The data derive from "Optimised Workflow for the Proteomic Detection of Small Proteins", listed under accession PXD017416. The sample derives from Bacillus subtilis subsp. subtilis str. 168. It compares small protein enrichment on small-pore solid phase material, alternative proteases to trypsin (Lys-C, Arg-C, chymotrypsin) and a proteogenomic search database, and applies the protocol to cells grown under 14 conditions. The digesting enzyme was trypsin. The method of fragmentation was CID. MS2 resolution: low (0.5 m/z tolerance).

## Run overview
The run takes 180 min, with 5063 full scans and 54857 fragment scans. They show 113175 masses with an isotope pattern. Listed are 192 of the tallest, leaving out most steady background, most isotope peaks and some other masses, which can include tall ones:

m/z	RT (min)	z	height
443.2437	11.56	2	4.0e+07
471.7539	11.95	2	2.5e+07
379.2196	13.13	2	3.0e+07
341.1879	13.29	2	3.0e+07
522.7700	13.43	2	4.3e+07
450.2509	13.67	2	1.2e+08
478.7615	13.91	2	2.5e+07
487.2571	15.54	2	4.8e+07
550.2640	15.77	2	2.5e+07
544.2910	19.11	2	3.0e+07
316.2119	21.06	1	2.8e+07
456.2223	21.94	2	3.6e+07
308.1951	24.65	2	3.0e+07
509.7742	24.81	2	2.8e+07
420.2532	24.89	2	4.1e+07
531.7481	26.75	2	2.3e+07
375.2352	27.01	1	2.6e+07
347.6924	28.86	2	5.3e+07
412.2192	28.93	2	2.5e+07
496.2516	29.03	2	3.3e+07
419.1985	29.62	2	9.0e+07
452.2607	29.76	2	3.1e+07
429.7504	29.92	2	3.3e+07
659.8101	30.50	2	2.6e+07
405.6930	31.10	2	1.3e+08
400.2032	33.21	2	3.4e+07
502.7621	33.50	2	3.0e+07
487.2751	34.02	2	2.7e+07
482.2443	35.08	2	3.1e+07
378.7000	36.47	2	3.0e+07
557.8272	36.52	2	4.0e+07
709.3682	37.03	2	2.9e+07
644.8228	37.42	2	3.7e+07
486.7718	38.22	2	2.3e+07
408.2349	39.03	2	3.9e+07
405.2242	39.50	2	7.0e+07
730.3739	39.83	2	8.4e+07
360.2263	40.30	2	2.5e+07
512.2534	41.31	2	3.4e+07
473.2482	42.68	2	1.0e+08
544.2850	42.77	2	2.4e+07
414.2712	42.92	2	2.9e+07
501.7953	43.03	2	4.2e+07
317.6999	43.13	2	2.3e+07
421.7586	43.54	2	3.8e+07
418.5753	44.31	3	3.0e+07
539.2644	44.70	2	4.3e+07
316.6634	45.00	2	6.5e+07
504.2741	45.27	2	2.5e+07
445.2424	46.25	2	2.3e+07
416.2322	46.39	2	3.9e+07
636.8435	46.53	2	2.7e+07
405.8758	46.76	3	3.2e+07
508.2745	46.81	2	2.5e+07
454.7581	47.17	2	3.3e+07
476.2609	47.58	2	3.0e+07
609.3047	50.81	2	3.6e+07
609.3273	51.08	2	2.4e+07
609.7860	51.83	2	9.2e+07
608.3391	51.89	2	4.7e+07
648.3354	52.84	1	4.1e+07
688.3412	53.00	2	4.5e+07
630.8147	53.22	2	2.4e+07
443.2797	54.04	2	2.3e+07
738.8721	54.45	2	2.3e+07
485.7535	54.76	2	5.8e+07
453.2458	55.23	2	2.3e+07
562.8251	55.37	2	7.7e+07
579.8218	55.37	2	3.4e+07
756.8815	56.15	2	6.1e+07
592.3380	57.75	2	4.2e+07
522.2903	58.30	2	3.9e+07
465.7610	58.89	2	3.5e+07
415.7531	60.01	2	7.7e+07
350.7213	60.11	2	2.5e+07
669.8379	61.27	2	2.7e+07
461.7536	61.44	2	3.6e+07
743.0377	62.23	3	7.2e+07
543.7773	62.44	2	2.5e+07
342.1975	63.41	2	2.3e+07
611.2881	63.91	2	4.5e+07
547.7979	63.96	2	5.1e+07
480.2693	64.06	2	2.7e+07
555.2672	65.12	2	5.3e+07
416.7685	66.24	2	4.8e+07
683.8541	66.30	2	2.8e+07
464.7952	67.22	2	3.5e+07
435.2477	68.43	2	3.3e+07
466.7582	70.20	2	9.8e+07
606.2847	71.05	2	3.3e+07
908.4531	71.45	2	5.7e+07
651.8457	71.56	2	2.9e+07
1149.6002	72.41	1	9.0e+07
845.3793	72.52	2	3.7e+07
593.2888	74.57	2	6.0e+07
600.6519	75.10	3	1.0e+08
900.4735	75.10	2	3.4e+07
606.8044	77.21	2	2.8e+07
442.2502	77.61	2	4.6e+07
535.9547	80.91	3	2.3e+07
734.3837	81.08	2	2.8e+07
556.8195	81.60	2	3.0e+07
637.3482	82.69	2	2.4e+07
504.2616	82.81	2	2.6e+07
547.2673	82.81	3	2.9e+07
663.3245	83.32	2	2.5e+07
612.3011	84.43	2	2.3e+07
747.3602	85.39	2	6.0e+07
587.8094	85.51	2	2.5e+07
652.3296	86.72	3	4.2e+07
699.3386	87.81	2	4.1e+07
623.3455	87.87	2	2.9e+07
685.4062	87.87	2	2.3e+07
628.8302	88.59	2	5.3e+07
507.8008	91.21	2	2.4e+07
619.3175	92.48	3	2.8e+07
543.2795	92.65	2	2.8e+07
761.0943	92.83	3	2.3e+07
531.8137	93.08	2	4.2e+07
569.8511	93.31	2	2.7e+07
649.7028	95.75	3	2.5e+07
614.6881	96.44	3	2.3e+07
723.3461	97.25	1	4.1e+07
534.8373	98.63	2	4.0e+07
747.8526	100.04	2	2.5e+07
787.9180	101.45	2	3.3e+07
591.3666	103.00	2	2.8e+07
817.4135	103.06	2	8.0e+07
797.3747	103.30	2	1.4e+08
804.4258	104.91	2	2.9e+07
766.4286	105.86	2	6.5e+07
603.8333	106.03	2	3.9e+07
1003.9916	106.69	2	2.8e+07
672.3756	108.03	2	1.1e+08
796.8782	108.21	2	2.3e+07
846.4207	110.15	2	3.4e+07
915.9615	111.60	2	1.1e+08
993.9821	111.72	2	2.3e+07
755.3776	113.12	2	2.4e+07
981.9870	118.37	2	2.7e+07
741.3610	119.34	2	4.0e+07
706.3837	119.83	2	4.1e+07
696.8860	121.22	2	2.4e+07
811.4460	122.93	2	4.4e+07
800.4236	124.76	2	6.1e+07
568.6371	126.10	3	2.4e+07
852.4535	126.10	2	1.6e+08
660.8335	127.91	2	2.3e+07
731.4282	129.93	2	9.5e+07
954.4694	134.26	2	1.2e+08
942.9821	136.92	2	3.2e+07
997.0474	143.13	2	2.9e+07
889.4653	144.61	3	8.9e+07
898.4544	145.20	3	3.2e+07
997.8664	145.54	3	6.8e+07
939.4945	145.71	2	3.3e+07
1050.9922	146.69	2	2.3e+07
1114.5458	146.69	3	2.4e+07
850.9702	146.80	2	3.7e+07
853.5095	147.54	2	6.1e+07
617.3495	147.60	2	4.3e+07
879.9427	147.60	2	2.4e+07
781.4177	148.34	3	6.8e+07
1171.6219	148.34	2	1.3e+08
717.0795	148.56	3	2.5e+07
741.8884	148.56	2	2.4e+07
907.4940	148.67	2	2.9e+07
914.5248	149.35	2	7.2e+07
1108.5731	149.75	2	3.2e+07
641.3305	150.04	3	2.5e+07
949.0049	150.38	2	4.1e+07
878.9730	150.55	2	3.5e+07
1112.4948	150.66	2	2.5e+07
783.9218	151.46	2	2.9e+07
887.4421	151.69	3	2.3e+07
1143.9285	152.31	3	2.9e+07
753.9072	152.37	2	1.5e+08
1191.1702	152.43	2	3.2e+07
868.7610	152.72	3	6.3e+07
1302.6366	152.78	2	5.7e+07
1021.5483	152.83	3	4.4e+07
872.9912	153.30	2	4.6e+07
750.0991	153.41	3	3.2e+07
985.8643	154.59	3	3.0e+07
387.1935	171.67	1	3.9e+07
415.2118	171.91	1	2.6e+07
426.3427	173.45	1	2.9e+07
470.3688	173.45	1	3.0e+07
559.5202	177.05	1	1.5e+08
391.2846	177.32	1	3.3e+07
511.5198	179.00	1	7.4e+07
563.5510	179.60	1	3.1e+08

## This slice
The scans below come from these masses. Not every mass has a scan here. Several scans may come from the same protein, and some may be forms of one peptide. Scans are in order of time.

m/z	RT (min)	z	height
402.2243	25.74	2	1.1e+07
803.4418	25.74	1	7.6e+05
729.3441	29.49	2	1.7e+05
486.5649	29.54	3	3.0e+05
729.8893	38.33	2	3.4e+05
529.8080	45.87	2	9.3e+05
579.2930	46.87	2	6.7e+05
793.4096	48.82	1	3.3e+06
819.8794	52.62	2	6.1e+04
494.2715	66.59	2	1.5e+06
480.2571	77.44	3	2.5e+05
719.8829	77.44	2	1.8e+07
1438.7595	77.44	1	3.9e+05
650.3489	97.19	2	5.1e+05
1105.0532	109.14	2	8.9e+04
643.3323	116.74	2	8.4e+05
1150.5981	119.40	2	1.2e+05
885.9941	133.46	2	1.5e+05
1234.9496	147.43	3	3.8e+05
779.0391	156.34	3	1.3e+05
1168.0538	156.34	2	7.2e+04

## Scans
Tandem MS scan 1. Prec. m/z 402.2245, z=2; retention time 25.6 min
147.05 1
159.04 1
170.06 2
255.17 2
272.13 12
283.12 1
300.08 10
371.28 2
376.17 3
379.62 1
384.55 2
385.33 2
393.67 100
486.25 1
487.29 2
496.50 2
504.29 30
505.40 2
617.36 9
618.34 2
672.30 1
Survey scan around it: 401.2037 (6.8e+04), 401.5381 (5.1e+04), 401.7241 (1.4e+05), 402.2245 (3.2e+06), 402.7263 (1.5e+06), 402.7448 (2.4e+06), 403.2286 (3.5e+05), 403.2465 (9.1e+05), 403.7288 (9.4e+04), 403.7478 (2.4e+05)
What each peak is:
* 147.05 = y1
* 376.17 = y4
* 504.29 = y5
* 617.36 = y6
* 300.08 = b2
* 487.29 = y5-NH3
* 272.13 = a2
* 393.67 = precursor-H2O^2
* 505.40 = y5+i
* 618.34 = y6+i
Match: WLQTGAK
How sure: almost certain

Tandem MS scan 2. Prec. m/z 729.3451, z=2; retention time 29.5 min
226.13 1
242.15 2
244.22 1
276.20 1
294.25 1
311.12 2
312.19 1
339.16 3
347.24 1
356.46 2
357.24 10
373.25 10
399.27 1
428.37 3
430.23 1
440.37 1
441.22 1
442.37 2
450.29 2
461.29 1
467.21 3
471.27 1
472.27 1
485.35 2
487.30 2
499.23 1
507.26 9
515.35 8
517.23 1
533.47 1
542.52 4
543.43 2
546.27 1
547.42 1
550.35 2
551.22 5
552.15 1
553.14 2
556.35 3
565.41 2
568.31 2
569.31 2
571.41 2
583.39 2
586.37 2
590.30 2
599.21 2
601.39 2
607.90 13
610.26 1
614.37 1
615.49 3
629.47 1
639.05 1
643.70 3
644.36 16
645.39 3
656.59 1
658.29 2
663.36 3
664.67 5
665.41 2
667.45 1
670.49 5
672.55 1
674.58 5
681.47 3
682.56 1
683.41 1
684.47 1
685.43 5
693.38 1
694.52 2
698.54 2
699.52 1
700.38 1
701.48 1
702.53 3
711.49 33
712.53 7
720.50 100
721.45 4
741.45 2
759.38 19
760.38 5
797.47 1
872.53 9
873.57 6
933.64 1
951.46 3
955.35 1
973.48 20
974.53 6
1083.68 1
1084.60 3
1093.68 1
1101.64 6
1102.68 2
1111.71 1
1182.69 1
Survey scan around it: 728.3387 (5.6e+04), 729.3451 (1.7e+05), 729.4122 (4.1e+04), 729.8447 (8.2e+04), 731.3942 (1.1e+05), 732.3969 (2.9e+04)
What each peak is:
* 507.26 = y4
* 644.36 = y5
* 759.38 = y6
* 872.53 = y7
* 973.48 = y8
* 1101.64 = y9
* 607.90 = y10^2
* 357.24 = b3
* 951.46 = b8
* 1084.60 = y9-NH3
* 339.16 = b3-H2O
* 467.21 = b4-H2O
* 568.31 = b5-H2O
* 681.47 = b6-H2O
* 720.50 = precursor-H2O^2
* 645.39 = y5+i
* 682.56 = b6-H2O+i
* 760.38 = y6+i
* 873.57 = y7+i
* 974.53 = y8+i
* 1102.68 = y9+i
Match: ENLQTIDHC(cam)ATR
How sure: almost certain

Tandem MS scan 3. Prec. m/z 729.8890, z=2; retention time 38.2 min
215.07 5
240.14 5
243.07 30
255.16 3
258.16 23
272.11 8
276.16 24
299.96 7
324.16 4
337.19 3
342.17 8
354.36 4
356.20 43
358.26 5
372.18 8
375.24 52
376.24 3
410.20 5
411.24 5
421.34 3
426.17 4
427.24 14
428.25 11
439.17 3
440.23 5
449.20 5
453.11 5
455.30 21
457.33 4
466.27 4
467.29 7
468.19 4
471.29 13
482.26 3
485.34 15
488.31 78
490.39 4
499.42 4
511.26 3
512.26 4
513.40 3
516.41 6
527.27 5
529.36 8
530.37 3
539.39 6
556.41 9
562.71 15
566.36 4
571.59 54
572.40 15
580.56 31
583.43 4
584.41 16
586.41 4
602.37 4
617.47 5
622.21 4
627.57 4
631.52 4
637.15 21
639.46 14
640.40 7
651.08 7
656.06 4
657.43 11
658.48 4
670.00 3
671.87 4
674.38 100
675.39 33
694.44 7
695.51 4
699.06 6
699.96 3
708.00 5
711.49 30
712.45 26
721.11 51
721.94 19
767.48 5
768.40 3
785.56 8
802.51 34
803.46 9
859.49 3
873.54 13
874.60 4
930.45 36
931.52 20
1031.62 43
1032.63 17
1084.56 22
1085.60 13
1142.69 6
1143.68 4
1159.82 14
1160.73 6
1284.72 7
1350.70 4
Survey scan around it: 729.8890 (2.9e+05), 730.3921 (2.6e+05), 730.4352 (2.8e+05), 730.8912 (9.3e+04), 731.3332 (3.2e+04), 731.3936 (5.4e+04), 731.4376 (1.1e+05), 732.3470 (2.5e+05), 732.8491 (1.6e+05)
Compared with scan 1, this peptide measures about 655.33 Da heavier. Shifted by that mass: that scan's y1 to 802.51 (y7 here), y4 to 1031.62 (y10 here), y5 to 1159.82 (y11 here).
What each peak is:
* 375.24 = y3
* 490.39 = y4
* 674.38 = y6
* 802.51 = y7
* 873.54 = y8
* 930.45 = y9
* 1031.62 = y10
* 516.41 = y10^2
* 1159.82 = y11
* 580.56 = y11^2
* 637.15 = y12^2
* 428.25 = b3
* 529.36 = b4
* 586.41 = b5
* 657.43 = b6
* 785.56 = b7
* 485.34 = b9^2
* 1084.56 = b10
* 1284.72 = b12
* 358.26 = y3-NH3
* 1142.69 = y11-NH3
* 410.20 = b3-H2O
* 511.26 = b4-H2O
* 512.26 = b4-NH3
* 767.48 = b7-H2O
* 272.11 = a2
* 721.11 = precursor-H2O^2
* 376.24 = y3+i
* 530.37 = b4+i
* 658.48 = b6+i
* 675.39 = y6+i
* 803.46 = y7+i
* 874.60 = y8+i
* 931.52 = y9+i
* 1032.63 = y10+i
* 1085.60 = b10+i
* 1143.68 = y11-NH3+i
* 1160.73 = y11+i
Match: WLQTGAKPSDTVR
How sure: almost certain

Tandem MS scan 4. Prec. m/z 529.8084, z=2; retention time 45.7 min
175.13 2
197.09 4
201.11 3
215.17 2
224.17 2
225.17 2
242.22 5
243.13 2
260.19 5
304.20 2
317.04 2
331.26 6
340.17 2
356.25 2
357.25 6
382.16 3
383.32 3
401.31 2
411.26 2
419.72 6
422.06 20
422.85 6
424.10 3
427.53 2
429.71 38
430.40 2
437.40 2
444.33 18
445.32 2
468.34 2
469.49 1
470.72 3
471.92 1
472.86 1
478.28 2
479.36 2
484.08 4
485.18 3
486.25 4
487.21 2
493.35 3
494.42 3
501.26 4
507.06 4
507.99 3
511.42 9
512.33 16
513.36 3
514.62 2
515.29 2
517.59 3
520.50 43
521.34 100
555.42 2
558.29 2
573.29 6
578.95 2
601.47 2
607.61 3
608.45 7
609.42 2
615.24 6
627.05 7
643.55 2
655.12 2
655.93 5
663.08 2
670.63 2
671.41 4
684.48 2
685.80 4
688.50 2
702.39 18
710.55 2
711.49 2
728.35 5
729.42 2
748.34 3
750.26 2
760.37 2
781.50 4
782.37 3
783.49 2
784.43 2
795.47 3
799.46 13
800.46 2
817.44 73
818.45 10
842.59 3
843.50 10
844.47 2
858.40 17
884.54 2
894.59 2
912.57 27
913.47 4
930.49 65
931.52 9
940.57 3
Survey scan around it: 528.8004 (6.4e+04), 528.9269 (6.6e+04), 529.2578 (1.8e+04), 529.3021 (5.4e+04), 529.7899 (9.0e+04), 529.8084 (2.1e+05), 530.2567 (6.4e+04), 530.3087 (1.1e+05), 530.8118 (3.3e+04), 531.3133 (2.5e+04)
What each peak is:
* 260.19 = y2
* 331.26 = y3
* 444.33 = y4
* 573.29 = y5
* 702.39 = y6
* 817.44 = y7
* 930.49 = y8
* 357.25 = b3
* 486.25 = b4
* 615.24 = b5
* 728.35 = b6
* 799.46 = b7
* 912.57 = b8
* 781.50 = b7-H2O
* 520.50 = precursor-H2O^2
* 445.32 = y4+i
* 487.21 = b4+i
* 729.42 = b6+i
* 818.45 = y7+i
* 931.52 = y8+i
Match: KIDEELALK
How sure: almost certain

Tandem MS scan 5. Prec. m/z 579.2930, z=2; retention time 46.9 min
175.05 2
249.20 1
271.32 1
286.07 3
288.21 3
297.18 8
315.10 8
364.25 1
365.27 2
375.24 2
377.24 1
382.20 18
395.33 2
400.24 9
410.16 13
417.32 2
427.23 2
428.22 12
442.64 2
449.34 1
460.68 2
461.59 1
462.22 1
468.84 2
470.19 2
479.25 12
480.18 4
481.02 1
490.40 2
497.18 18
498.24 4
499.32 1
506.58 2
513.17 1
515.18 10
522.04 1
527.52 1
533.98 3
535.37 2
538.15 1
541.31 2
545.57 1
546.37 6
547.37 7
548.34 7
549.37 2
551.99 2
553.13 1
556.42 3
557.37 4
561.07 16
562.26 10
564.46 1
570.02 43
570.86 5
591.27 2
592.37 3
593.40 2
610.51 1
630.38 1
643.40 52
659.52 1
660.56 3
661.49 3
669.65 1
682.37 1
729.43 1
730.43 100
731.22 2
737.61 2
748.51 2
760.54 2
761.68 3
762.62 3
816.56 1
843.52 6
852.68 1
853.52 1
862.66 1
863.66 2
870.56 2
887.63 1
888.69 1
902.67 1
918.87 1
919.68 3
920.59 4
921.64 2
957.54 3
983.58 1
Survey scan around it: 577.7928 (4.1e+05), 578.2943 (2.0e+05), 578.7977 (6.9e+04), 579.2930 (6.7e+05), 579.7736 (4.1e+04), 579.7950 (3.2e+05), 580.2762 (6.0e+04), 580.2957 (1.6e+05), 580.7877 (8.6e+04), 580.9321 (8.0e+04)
What each peak is:
* 175.05 = y1
* 288.21 = y2
* 546.37 = y4
* 643.40 = y5
* 730.43 = y6
* 843.52 = y7
* 957.54 = y8
* 479.25 = y8^2
* 315.10 = b3
* 428.22 = b4
* 297.18 = b3-H2O
* 410.16 = b4-H2O
* 497.18 = b5-H2O
* 400.24 = a4 or y3-NH3
* 515.18 = b5 or y9^2
* 570.02 = precursor-H2O^2
Match: EANISPEEIR
How sure: almost certain

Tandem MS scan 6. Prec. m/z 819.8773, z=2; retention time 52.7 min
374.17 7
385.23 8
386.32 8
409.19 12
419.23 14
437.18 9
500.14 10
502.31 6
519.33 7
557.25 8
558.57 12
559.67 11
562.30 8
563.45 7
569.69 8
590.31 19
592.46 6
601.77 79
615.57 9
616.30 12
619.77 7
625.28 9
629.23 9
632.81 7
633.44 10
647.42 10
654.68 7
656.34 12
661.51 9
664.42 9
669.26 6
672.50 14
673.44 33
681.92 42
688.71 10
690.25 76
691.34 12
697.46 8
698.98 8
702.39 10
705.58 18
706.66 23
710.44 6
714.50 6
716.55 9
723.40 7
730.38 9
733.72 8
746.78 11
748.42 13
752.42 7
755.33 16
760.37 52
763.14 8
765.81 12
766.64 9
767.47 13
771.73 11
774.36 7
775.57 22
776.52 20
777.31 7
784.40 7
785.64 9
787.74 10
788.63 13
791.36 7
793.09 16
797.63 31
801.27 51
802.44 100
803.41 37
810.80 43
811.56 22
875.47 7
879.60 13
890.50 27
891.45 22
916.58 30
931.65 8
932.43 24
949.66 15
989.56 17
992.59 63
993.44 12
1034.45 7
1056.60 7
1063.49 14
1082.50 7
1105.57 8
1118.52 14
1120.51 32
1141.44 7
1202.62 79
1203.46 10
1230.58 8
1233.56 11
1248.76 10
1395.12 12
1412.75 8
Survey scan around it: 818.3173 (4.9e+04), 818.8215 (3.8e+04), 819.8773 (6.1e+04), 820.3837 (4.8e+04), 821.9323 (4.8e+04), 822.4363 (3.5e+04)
What each peak is:
* 616.30 = y5
* 673.44 = y6
* 760.37 = y7
* 891.45 = y8
* 992.59 = y9
* 1105.57 = y10
* 1202.62 = y11
* 601.77 = y11^2
* 784.40 = y14^2
* 437.18 = b4
* 647.42 = b6
* 748.42 = b7
* 656.34 = y6-NH3
* 419.23 = b4-H2O
* 629.23 = b6-H2O
* 730.38 = b7-H2O
* 409.19 = a4
* 810.80 = precursor-H2O^2
* 993.44 = y9+i
* 1203.46 = y11+i
Match: ADSYPITMSGGQQQR
How sure: almost certain

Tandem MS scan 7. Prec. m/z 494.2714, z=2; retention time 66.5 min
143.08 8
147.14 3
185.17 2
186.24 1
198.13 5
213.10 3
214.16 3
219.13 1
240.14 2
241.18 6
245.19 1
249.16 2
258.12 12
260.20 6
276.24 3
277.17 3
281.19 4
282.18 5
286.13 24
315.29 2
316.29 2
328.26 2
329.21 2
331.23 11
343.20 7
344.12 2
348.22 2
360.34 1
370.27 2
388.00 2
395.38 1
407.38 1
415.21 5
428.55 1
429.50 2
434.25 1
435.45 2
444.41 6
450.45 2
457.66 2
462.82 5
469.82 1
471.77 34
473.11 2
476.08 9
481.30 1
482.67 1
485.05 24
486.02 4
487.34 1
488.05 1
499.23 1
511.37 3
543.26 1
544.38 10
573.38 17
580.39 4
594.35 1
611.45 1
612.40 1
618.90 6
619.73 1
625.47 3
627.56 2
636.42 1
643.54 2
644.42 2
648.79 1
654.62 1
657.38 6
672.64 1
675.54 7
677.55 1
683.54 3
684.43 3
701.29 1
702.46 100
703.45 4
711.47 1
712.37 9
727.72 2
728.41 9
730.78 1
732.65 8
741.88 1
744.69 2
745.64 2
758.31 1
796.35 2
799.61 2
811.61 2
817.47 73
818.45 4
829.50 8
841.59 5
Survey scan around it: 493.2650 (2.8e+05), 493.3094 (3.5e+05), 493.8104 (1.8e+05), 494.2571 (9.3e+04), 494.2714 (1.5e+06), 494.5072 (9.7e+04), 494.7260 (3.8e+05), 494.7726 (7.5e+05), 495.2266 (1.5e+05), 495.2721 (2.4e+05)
Relative to scan 4, the neutral mass is about 71.07 Da lighter. The peaks in common include that scan's y2, y3, y4, y5, y6 and y7. Shifted by that mass: scan 4's b3 to 286.13 (b2 here), b4 to 415.21 (b3 here), b5 to 544.38 (b4 here), b6 to 657.38 (b5 here), b7 to 728.41 (b6 here).
What each peak is:
* 147.14 = y1
* 260.20 = y2
* 331.23 = y3
* 444.41 = y4
* 573.38 = y5
* 702.46 = y6
* 817.47 = y7
* 286.13 = b2
* 415.21 = b3
* 544.38 = b4
* 657.38 = b5
* 728.41 = b6
* 841.59 = b7
* 684.43 = y6-H2O
* 143.08 = a1
* 258.12 = a2
* 703.45 = y6+i
* 818.45 = y7+i
Match: (cam)-IDEELALK
How sure: more likely than not

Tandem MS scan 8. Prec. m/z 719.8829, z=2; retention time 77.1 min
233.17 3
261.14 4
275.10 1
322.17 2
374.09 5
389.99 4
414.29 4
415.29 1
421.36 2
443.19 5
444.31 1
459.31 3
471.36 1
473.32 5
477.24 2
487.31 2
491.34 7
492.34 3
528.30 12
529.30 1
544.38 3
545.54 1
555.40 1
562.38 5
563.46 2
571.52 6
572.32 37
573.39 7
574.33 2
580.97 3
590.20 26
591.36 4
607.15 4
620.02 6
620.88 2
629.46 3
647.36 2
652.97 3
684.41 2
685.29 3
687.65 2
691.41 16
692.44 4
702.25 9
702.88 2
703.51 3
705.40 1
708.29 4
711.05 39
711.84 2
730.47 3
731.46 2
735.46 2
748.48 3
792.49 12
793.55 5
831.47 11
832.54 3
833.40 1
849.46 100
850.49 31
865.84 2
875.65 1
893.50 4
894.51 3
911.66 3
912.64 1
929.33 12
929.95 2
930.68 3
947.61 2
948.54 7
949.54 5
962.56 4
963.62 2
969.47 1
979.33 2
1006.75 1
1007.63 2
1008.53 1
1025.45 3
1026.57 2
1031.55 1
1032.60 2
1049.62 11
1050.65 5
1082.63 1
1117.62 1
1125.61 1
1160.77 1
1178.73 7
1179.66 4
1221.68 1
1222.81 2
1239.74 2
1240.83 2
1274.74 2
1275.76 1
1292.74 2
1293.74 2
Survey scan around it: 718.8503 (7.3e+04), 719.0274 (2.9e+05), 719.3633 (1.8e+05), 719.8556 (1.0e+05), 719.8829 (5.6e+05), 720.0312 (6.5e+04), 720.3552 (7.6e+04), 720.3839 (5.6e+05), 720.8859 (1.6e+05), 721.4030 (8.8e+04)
What each peak is:
* 414.29 = y4
* 528.30 = y5
* 691.41 = y6
* 792.49 = y7
* 849.46 = y8
* 948.54 = y9
* 1049.62 = y10
* 1178.73 = y11
* 261.14 = b2
* 491.34 = b4
* 647.36 = b6
* 748.48 = b7
* 1025.45 = b9
* 1292.74 = b12
* 831.47 = y8-H2O
* 473.32 = b4-H2O
* 572.32 = b5-H2O
* 730.47 = b7-H2O
* 893.50 = b8-H2O
* 233.17 = a2
* 562.38 = a5
* 590.20 = b5 or y11^2
* 711.05 = precursor-H2O^2
* 415.29 = y4+i
* 529.30 = y5+i
* 573.39 = b5-H2O+i
* 692.44 = y6+i
* 731.46 = b7-H2O+i
* 793.55 = y7+i
* 850.49 = y8+i
* 894.51 = b8-H2O+i
* 949.54 = y9+i
* 1026.57 = b9+i
* 1050.65 = y10+i
* 1179.66 = y11+i
* 1293.74 = b12+i
Match: FIETVGTYNPVAK
How sure: almost certain

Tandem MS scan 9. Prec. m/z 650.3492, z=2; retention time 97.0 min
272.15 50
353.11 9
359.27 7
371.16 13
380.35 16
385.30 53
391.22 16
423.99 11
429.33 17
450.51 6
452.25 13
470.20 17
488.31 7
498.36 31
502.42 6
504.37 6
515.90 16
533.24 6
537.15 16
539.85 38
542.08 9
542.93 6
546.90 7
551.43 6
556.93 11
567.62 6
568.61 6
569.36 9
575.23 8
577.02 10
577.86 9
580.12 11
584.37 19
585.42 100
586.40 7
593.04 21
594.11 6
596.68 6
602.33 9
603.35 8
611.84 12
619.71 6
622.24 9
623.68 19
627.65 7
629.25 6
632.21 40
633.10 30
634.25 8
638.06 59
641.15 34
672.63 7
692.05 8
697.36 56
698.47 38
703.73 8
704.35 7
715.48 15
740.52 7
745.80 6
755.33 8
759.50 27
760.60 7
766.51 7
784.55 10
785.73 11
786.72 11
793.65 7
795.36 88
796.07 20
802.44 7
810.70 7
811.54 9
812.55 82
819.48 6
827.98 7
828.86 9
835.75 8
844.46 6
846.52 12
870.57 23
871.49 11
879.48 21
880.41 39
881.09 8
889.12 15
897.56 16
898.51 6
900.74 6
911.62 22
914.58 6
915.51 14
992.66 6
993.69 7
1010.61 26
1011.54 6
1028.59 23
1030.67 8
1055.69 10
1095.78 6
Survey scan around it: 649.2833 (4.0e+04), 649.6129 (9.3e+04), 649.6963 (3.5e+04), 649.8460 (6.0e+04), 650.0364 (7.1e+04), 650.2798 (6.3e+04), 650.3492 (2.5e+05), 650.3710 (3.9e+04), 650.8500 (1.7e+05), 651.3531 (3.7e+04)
What each peak is:
* 272.15 = y2
* 385.30 = y3
* 498.36 = y4
* 585.42 = y5
* 698.47 = y6
* 812.55 = y7
* 911.62 = y8
* 1055.69 = y10
* 488.31 = b5
* 602.33 = b6
* 715.48 = b7
* 802.44 = b8
* 915.51 = b9
* 1028.59 = b10
* 371.16 = b4-H2O
* 470.20 = b5-H2O
* 697.36 = b7-H2O
* 897.56 = b9-H2O
* 1010.61 = b10-H2O
* 641.15 = precursor-H2O^2
* 586.40 = y5+i
Match: EDGSVNLSLLPR
How sure: almost certain

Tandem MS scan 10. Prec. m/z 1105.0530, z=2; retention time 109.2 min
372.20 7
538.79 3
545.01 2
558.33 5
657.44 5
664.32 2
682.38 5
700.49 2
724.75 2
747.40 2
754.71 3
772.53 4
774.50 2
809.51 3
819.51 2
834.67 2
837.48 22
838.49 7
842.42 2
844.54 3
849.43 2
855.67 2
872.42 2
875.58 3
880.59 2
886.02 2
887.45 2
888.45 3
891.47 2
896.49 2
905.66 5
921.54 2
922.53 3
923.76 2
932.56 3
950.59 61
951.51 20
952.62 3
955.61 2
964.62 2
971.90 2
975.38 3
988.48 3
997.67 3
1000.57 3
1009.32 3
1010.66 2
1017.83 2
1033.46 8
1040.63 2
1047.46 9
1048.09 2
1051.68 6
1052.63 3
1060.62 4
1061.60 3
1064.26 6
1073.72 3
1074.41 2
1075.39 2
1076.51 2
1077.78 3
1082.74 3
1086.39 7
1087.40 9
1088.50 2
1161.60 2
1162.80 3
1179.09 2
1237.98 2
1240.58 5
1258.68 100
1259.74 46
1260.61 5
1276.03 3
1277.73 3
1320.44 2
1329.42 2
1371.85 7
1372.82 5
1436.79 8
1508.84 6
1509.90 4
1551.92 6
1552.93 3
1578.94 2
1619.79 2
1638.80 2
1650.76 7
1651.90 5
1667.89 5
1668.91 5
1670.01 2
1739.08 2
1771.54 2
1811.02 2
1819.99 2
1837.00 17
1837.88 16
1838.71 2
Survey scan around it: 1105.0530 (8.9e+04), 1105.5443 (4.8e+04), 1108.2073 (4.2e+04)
What each peak is:
* 372.20 = y3
* 558.33 = y4
* 657.44 = y5
* 772.53 = y6
* 1161.60 = y9
* 1258.68 = y10
* 1371.85 = y11
* 1508.84 = y12
* 700.49 = b7
* 837.48 = b8
* 950.59 = b9
* 1436.79 = b13
* 1551.92 = b14
* 1650.76 = b15
* 1837.00 = b16
* 1240.58 = y10-H2O
* 1619.79 = y13-H2O
* 682.38 = b7-H2O
* 932.56 = b9-H2O
* 809.51 = a8
* 1047.46 = b10 or y8-NH3
* 838.49 = b8+i
* 951.51 = b9+i
* 1259.74 = y10+i
* 1372.82 = y11+i
* 1509.90 = y12+i
* 1552.93 = b14+i
* 1651.90 = b15+i
* 1837.88 = b16+i
Match: DALVATEHLPPYEDVWPQK picked at isotope +1
How sure: almost certain

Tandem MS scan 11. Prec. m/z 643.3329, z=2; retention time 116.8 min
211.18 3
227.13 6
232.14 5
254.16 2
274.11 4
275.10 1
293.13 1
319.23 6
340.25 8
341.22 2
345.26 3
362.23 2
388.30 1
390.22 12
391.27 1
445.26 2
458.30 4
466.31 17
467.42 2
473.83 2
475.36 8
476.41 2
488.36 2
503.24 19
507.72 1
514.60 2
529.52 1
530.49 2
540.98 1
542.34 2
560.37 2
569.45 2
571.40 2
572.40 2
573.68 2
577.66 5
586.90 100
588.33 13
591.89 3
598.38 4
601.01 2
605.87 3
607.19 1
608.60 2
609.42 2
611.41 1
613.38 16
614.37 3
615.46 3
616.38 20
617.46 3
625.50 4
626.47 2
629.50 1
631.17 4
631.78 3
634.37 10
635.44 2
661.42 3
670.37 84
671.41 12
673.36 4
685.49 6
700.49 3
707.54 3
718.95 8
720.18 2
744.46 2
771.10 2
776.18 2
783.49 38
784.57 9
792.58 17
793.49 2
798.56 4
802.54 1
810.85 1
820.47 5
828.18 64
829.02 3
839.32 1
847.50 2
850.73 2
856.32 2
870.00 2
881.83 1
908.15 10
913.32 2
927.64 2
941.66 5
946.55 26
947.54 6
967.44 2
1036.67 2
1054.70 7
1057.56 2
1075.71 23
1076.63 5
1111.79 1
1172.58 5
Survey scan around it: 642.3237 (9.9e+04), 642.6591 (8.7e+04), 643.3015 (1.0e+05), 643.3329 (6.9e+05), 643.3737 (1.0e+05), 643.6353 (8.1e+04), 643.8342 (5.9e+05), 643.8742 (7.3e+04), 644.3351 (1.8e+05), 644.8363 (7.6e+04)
What each peak is:
* 232.14 = y2
* 319.23 = y3
* 466.31 = y4
* 613.38 = y5
* 670.37 = y6
* 783.49 = y7
* 946.55 = y8
* 1075.71 = y9
* 1172.58 = y10
* 586.90 = y10^2
* 211.18 = b2
* 340.25 = b3
* 503.24 = b4
* 616.38 = b5
* 673.36 = b6
* 820.47 = b7
* 1054.70 = b9
* 598.38 = b5-H2O
* 1036.67 = b9-H2O
* 475.36 = a4
* 588.33 = a5
* 792.58 = a7
* 634.37 = precursor-H2O^2
* 467.42 = y4+i
* 614.37 = y5+i
* 617.46 = b5+i
* 671.41 = y6+i
* 784.57 = y7+i
* 947.54 = y8+i
* 1076.63 = y9+i
Match: LPEYLGFFSGR
How sure: almost certain

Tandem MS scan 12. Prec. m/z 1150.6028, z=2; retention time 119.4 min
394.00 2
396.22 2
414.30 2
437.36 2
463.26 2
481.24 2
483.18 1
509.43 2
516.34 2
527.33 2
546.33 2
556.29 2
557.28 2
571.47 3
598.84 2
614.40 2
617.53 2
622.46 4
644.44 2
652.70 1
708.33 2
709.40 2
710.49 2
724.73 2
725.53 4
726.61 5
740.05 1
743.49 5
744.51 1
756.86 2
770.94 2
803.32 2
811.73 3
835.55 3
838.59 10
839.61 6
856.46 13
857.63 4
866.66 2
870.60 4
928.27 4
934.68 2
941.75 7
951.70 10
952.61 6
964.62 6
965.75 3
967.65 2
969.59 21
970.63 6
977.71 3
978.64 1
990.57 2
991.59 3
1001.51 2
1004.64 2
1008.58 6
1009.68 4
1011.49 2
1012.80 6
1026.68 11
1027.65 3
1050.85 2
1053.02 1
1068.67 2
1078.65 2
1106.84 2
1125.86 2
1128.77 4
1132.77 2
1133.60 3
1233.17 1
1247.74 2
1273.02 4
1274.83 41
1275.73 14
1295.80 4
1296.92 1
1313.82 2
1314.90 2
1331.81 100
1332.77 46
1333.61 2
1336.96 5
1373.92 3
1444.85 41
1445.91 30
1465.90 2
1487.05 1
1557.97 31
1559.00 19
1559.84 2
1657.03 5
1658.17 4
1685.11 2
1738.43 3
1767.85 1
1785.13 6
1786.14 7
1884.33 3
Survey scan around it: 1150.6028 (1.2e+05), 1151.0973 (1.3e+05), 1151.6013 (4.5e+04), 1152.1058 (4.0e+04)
What each peak is:
* 546.33 = y4
* 835.55 = y7
* 964.62 = y8
* 1274.83 = y11
* 1331.81 = y12
* 1444.85 = y13
* 1557.97 = y14
* 1657.03 = y15
* 1785.13 = y16
* 1078.65 = y20^2
* 743.49 = b8
* 856.46 = b9
* 969.59 = b10
* 1026.68 = b11
* 1336.96 = b14
* 1465.90 = b15
* 1313.82 = y12-H2O
* 725.53 = b8-H2O
* 726.61 = b8-NH3
* 838.59 = b9-H2O
* 951.70 = b10-H2O
* 1008.58 = b11-H2O
* 941.75 = a10
* 744.51 = b8+i
* 857.63 = b9+i
* 965.75 = y8+i
* 970.63 = b10+i
* 1027.65 = b11+i
* 1275.73 = y11+i
* 1314.90 = y12-H2O+i
* 1332.77 = y12+i
* 1445.91 = y13+i
* 1559.00 = y14+i
* 1658.17 = y15+i
* 1786.14 = y16+i
Match: SGGQSVQVIIGPNVEFAAEELR
How sure: almost certain

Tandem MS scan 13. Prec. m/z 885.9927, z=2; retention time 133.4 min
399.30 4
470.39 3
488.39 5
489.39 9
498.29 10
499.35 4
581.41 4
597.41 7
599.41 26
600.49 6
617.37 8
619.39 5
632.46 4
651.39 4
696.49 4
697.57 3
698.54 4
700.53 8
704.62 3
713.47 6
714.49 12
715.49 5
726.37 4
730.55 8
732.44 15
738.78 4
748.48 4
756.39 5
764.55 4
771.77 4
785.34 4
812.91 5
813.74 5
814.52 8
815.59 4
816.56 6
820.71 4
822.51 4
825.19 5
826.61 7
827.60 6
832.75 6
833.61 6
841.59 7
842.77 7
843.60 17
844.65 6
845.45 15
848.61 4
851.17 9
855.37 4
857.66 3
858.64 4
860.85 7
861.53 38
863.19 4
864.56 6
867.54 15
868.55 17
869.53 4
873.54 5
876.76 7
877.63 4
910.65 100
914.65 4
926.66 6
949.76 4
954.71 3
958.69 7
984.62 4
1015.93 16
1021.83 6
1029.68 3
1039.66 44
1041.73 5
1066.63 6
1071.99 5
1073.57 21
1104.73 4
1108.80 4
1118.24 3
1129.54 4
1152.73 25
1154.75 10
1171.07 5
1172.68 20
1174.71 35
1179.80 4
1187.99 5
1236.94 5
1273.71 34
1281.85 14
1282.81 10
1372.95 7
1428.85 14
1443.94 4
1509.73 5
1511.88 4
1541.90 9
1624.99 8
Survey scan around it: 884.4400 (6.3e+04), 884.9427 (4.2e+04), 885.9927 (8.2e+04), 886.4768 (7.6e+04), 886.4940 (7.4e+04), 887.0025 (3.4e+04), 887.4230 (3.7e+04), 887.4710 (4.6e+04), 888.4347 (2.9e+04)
What each peak is:
* 599.41 = y5
* 700.53 = y6
* 910.65 = y8
* 1039.66 = y9
* 1152.73 = y10
* 1281.85 = y11
* 1428.85 = y12
* 1541.90 = y13
* 619.39 = b5
* 732.44 = b6
* 861.53 = b7
* 1172.68 = b10
* 1511.88 = b13
* 1624.99 = b14
* 581.41 = y5-H2O
* 714.49 = b6-H2O
* 843.60 = b7-H2O
* 1154.75 = b10-H2O
* 600.49 = y5+i
* 844.65 = b7-H2O+i
* 1282.81 = y11+i
Match: TQIFELEPLTPELIK
How sure: highly likely

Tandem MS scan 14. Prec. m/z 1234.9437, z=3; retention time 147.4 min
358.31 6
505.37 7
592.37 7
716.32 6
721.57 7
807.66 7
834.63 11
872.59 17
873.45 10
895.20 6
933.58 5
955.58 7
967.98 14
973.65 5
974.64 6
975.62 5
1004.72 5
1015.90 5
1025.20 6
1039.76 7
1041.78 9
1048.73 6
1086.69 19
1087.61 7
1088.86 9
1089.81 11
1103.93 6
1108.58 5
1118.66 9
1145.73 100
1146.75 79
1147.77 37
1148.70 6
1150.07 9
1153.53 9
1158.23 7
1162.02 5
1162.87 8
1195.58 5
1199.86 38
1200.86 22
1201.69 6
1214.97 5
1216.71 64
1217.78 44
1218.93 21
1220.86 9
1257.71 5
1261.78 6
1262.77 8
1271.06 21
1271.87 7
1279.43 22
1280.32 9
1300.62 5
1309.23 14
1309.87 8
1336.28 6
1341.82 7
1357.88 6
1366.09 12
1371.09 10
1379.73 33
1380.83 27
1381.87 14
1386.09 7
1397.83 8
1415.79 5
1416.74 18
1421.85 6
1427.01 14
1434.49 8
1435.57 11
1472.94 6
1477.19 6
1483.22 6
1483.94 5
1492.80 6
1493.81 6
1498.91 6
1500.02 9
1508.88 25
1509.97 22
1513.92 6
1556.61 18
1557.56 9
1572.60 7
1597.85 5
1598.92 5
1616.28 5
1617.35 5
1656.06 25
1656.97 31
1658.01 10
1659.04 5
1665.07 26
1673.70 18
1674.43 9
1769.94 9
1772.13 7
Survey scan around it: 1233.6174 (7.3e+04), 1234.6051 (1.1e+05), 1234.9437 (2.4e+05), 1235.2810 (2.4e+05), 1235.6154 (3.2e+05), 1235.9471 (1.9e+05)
What each peak is:
* 358.31 = y3
* 505.37 = y4
* 592.37 = y5
* 721.57 = y6
* 834.63 = y7
* 933.58 = y8
* 1048.73 = y9
* 1145.73 = y10
* 1216.71 = y11
* 1379.73 = y12
* 1508.88 = y13
* 1656.06 = y14
* 1309.23 = y23^2
* 1366.09 = y24^2
* 872.59 = b8
* 973.65 = b9
* 1086.69 = b10
* 1199.86 = b11
* 1498.91 = b14
* 1656.97 = b16
* 1772.13 = b17
* 967.98 = b18^2
* 1162.87 = b21^2
* 1435.57 = b26^2
* 1556.61 = b28^2
* 1673.70 = b30^2
* 1158.23 = y20-H2O^2
* 955.58 = b9-H2O
* 1769.94 = b32-H2O^2
* 873.45 = b8+i
* 1087.61 = b10+i
* 1146.75 = y10+i
* 1200.86 = b11+i
* 1217.78 = y11+i
* 1380.83 = y12+i
* 1509.97 = y13+i
* 1658.01 = b16+i
Match: KESELEGVTLLGNQGTN(deam)YLFEYAPDVLESFPNK
How sure: about even
Lower-ranked matches: KESELEGVTLLGN(deam)QGTNYLFEYAPDVLESFPNK (less likely); KESELEGVTLLGNQ(deam)GTNYLFEYAPDVLESFPNK (less likely)
Too few site-determining ions to place the modification firmly.

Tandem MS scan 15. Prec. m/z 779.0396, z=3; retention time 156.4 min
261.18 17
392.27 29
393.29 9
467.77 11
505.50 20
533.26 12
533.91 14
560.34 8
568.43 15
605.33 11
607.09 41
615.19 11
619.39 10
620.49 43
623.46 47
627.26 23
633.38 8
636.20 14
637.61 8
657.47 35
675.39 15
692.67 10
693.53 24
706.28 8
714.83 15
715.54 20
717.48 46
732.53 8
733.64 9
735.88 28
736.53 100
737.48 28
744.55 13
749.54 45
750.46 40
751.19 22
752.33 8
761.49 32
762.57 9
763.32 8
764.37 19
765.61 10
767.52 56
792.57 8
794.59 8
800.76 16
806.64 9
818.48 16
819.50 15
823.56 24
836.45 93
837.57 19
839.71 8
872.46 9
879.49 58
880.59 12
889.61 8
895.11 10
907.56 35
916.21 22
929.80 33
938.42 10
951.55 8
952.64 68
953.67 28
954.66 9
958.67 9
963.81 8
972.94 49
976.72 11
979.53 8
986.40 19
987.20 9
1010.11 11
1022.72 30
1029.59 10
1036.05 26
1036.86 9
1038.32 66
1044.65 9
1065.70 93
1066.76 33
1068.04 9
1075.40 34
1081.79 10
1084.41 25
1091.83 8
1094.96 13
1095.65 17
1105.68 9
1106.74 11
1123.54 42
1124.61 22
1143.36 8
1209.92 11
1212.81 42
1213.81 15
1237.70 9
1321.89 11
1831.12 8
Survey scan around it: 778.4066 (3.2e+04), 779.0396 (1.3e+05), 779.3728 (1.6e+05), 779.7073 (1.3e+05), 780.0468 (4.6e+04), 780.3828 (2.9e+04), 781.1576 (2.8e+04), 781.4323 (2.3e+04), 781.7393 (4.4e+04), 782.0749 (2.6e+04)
What each peak is:
* 261.18 = y2
* 392.27 = y3
* 505.50 = y4
* 620.49 = y5
* 749.54 = y6
* 836.45 = y7
* 907.56 = y8
* 1022.72 = y9
* 1123.54 = y10
* 636.20 = y11^2
* 692.67 = y12^2
* 800.76 = y14^2
* 1084.41 = y19^2
* 623.46 = b6
* 736.53 = b7
* 823.56 = b8
* 952.64 = b9
* 1065.70 = b10
* 1212.81 = b11
* 607.09 = b11^2
* 657.47 = b12^2
* 1831.12 = b17
* 916.21 = b17^2
* 972.94 = b18^2
* 1038.32 = b19^2
* 818.48 = y7-H2O
* 889.61 = y8-H2O
* 963.81 = b18-H2O^2
* 393.29 = y3+i
* 737.48 = b7+i
* 837.57 = y7+i
* 953.67 = b9+i
* 1066.76 = b10+i
* 1124.61 = y10+i
* 1213.81 = b11+i
Match: PAPEDIISELFTDASEDLMNK
How sure: almost certain

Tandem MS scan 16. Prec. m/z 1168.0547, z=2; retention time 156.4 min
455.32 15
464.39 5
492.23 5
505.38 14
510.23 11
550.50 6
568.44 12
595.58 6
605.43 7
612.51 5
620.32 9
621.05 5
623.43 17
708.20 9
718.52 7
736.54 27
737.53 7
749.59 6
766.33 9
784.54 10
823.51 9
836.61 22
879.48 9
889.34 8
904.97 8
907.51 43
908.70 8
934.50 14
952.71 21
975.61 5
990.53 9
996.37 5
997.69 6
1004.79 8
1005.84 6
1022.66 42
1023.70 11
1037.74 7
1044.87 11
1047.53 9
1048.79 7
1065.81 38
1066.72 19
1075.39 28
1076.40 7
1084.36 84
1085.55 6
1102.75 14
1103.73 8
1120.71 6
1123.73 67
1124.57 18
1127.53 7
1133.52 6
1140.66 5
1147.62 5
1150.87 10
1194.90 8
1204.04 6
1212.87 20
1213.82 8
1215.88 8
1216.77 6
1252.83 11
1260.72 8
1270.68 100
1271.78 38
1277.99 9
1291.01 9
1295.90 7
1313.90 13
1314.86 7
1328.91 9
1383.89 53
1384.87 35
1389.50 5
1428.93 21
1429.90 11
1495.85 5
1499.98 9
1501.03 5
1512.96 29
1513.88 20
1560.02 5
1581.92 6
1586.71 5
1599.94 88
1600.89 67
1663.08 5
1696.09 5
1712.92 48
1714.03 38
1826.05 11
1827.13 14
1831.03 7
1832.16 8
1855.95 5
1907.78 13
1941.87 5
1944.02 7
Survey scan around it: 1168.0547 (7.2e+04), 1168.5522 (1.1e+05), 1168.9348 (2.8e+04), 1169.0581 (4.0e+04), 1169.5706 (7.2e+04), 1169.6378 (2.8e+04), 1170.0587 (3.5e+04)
Same neutral mass as scan 15, at another charge and at about the same time. The peaks in common include scan 15's b17, y4, y6, y7, y8, y9, y10 and y19^2.
What each peak is:
* 505.38 = y4
* 749.59 = y6
* 836.61 = y7
* 907.51 = y8
* 1022.66 = y9
* 1123.73 = y10
* 1270.68 = y11
* 1383.89 = y12
* 1512.96 = y13
* 1599.94 = y14
* 1712.92 = y15
* 1826.05 = y16
* 1084.36 = y19^2
* 623.43 = b6
* 736.54 = b7
* 823.51 = b8
* 952.71 = b9
* 1065.81 = b10
* 1212.87 = b11
* 1313.90 = b12
* 1428.93 = b13
* 1499.98 = b14
* 1831.03 = b17
* 1944.02 = b18
* 1252.83 = y11-H2O
* 1495.85 = y13-NH3
* 1581.92 = y14-H2O
* 1696.09 = y15-NH3
* 1075.39 = y19-H2O^2
* 605.43 = b6-H2O
* 718.52 = b7-H2O
* 1194.90 = b11-H2O
* 1295.90 = b12-H2O
* 595.58 = a6
* 1037.74 = a10
* 737.53 = b7+i
* 908.70 = y8+i
* 1023.70 = y9+i
* 1066.72 = b10+i
* 1124.57 = y10+i
* 1213.82 = b11+i
* 1271.78 = y11+i
* 1314.86 = b12+i
* 1384.87 = y12+i
* 1429.90 = b13+i
* 1501.03 = b14+i
* 1513.88 = y13+i
* 1600.89 = y14+i
* 1714.03 = y15+i
* 1827.13 = y16+i
* 1832.16 = b17+i
Match: PAPEDIISELFTDASEDLMNK
How sure: almost certain

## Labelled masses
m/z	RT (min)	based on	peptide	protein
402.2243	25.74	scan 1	WLQTGAK	rpsP
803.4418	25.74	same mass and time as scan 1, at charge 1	WLQTGAK	rpsP
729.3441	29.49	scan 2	ENLQTIDHC(cam)ATR	nagP
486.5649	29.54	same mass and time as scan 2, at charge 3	ENLQTIDHC(cam)ATR	nagP
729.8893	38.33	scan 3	WLQTGAKPSDTVR	rpsP
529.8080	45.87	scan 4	KIDEELALK	rpsP
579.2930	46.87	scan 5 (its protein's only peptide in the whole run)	EANISPEEIR	sinI (rests on one peptide)
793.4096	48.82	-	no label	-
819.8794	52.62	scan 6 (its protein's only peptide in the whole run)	ADSYPITMSGGQQQR	yxeO (rests on one peptide)
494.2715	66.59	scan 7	(cam)-IDEELALK (uncertain)	rpsP, if the peptide is right
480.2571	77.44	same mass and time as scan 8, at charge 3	FIETVGTYNPVAK	rpsP
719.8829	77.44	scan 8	FIETVGTYNPVAK	rpsP
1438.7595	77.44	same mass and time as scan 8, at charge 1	FIETVGTYNPVAK	rpsP
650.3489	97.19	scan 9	EDGSVNLSLLPR	yitL
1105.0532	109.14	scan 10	DALVATEHLPPYEDVWPQK picked at isotope +1	yitL
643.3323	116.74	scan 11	LPEYLGFFSGR	nagP
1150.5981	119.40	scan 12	SGGQSVQVIIGPNVEFAAEELR	nagP
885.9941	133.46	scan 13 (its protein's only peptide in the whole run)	TQIFELEPLTPELIK	rarA (rests on one peptide)
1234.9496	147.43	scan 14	KESELEGVTLLGNQGTN(deam)YLFEYAPDVLESFPNK (site uncertain)	queF
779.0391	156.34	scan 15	PAPEDIISELFTDASEDLMNK	yitL
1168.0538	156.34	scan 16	PAPEDIISELFTDASEDLMNK	yitL

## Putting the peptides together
- Scans 1, 3, 4 and 8: 4 peptides of Small ribosomal subunit protein bS16 (rpsP, P21474). These scans cover residues 33-45 and 50-71 of its 90 residues. Scan 7 may belong here too.
- Scans 2, 11 and 12: 3 peptides of PTS system N-acetylglucosamine-specific EIICB component (nagP, O34521). These scans cover residues 118-128, 389-400 and 427-448 of its 452 residues.
- Scans 9, 10, 15 and 16: 3 peptides of Uncharacterized protein YitL (yitL, O06747). These scans cover residues 110-128, 148-168 and 218-229 of its 298 residues.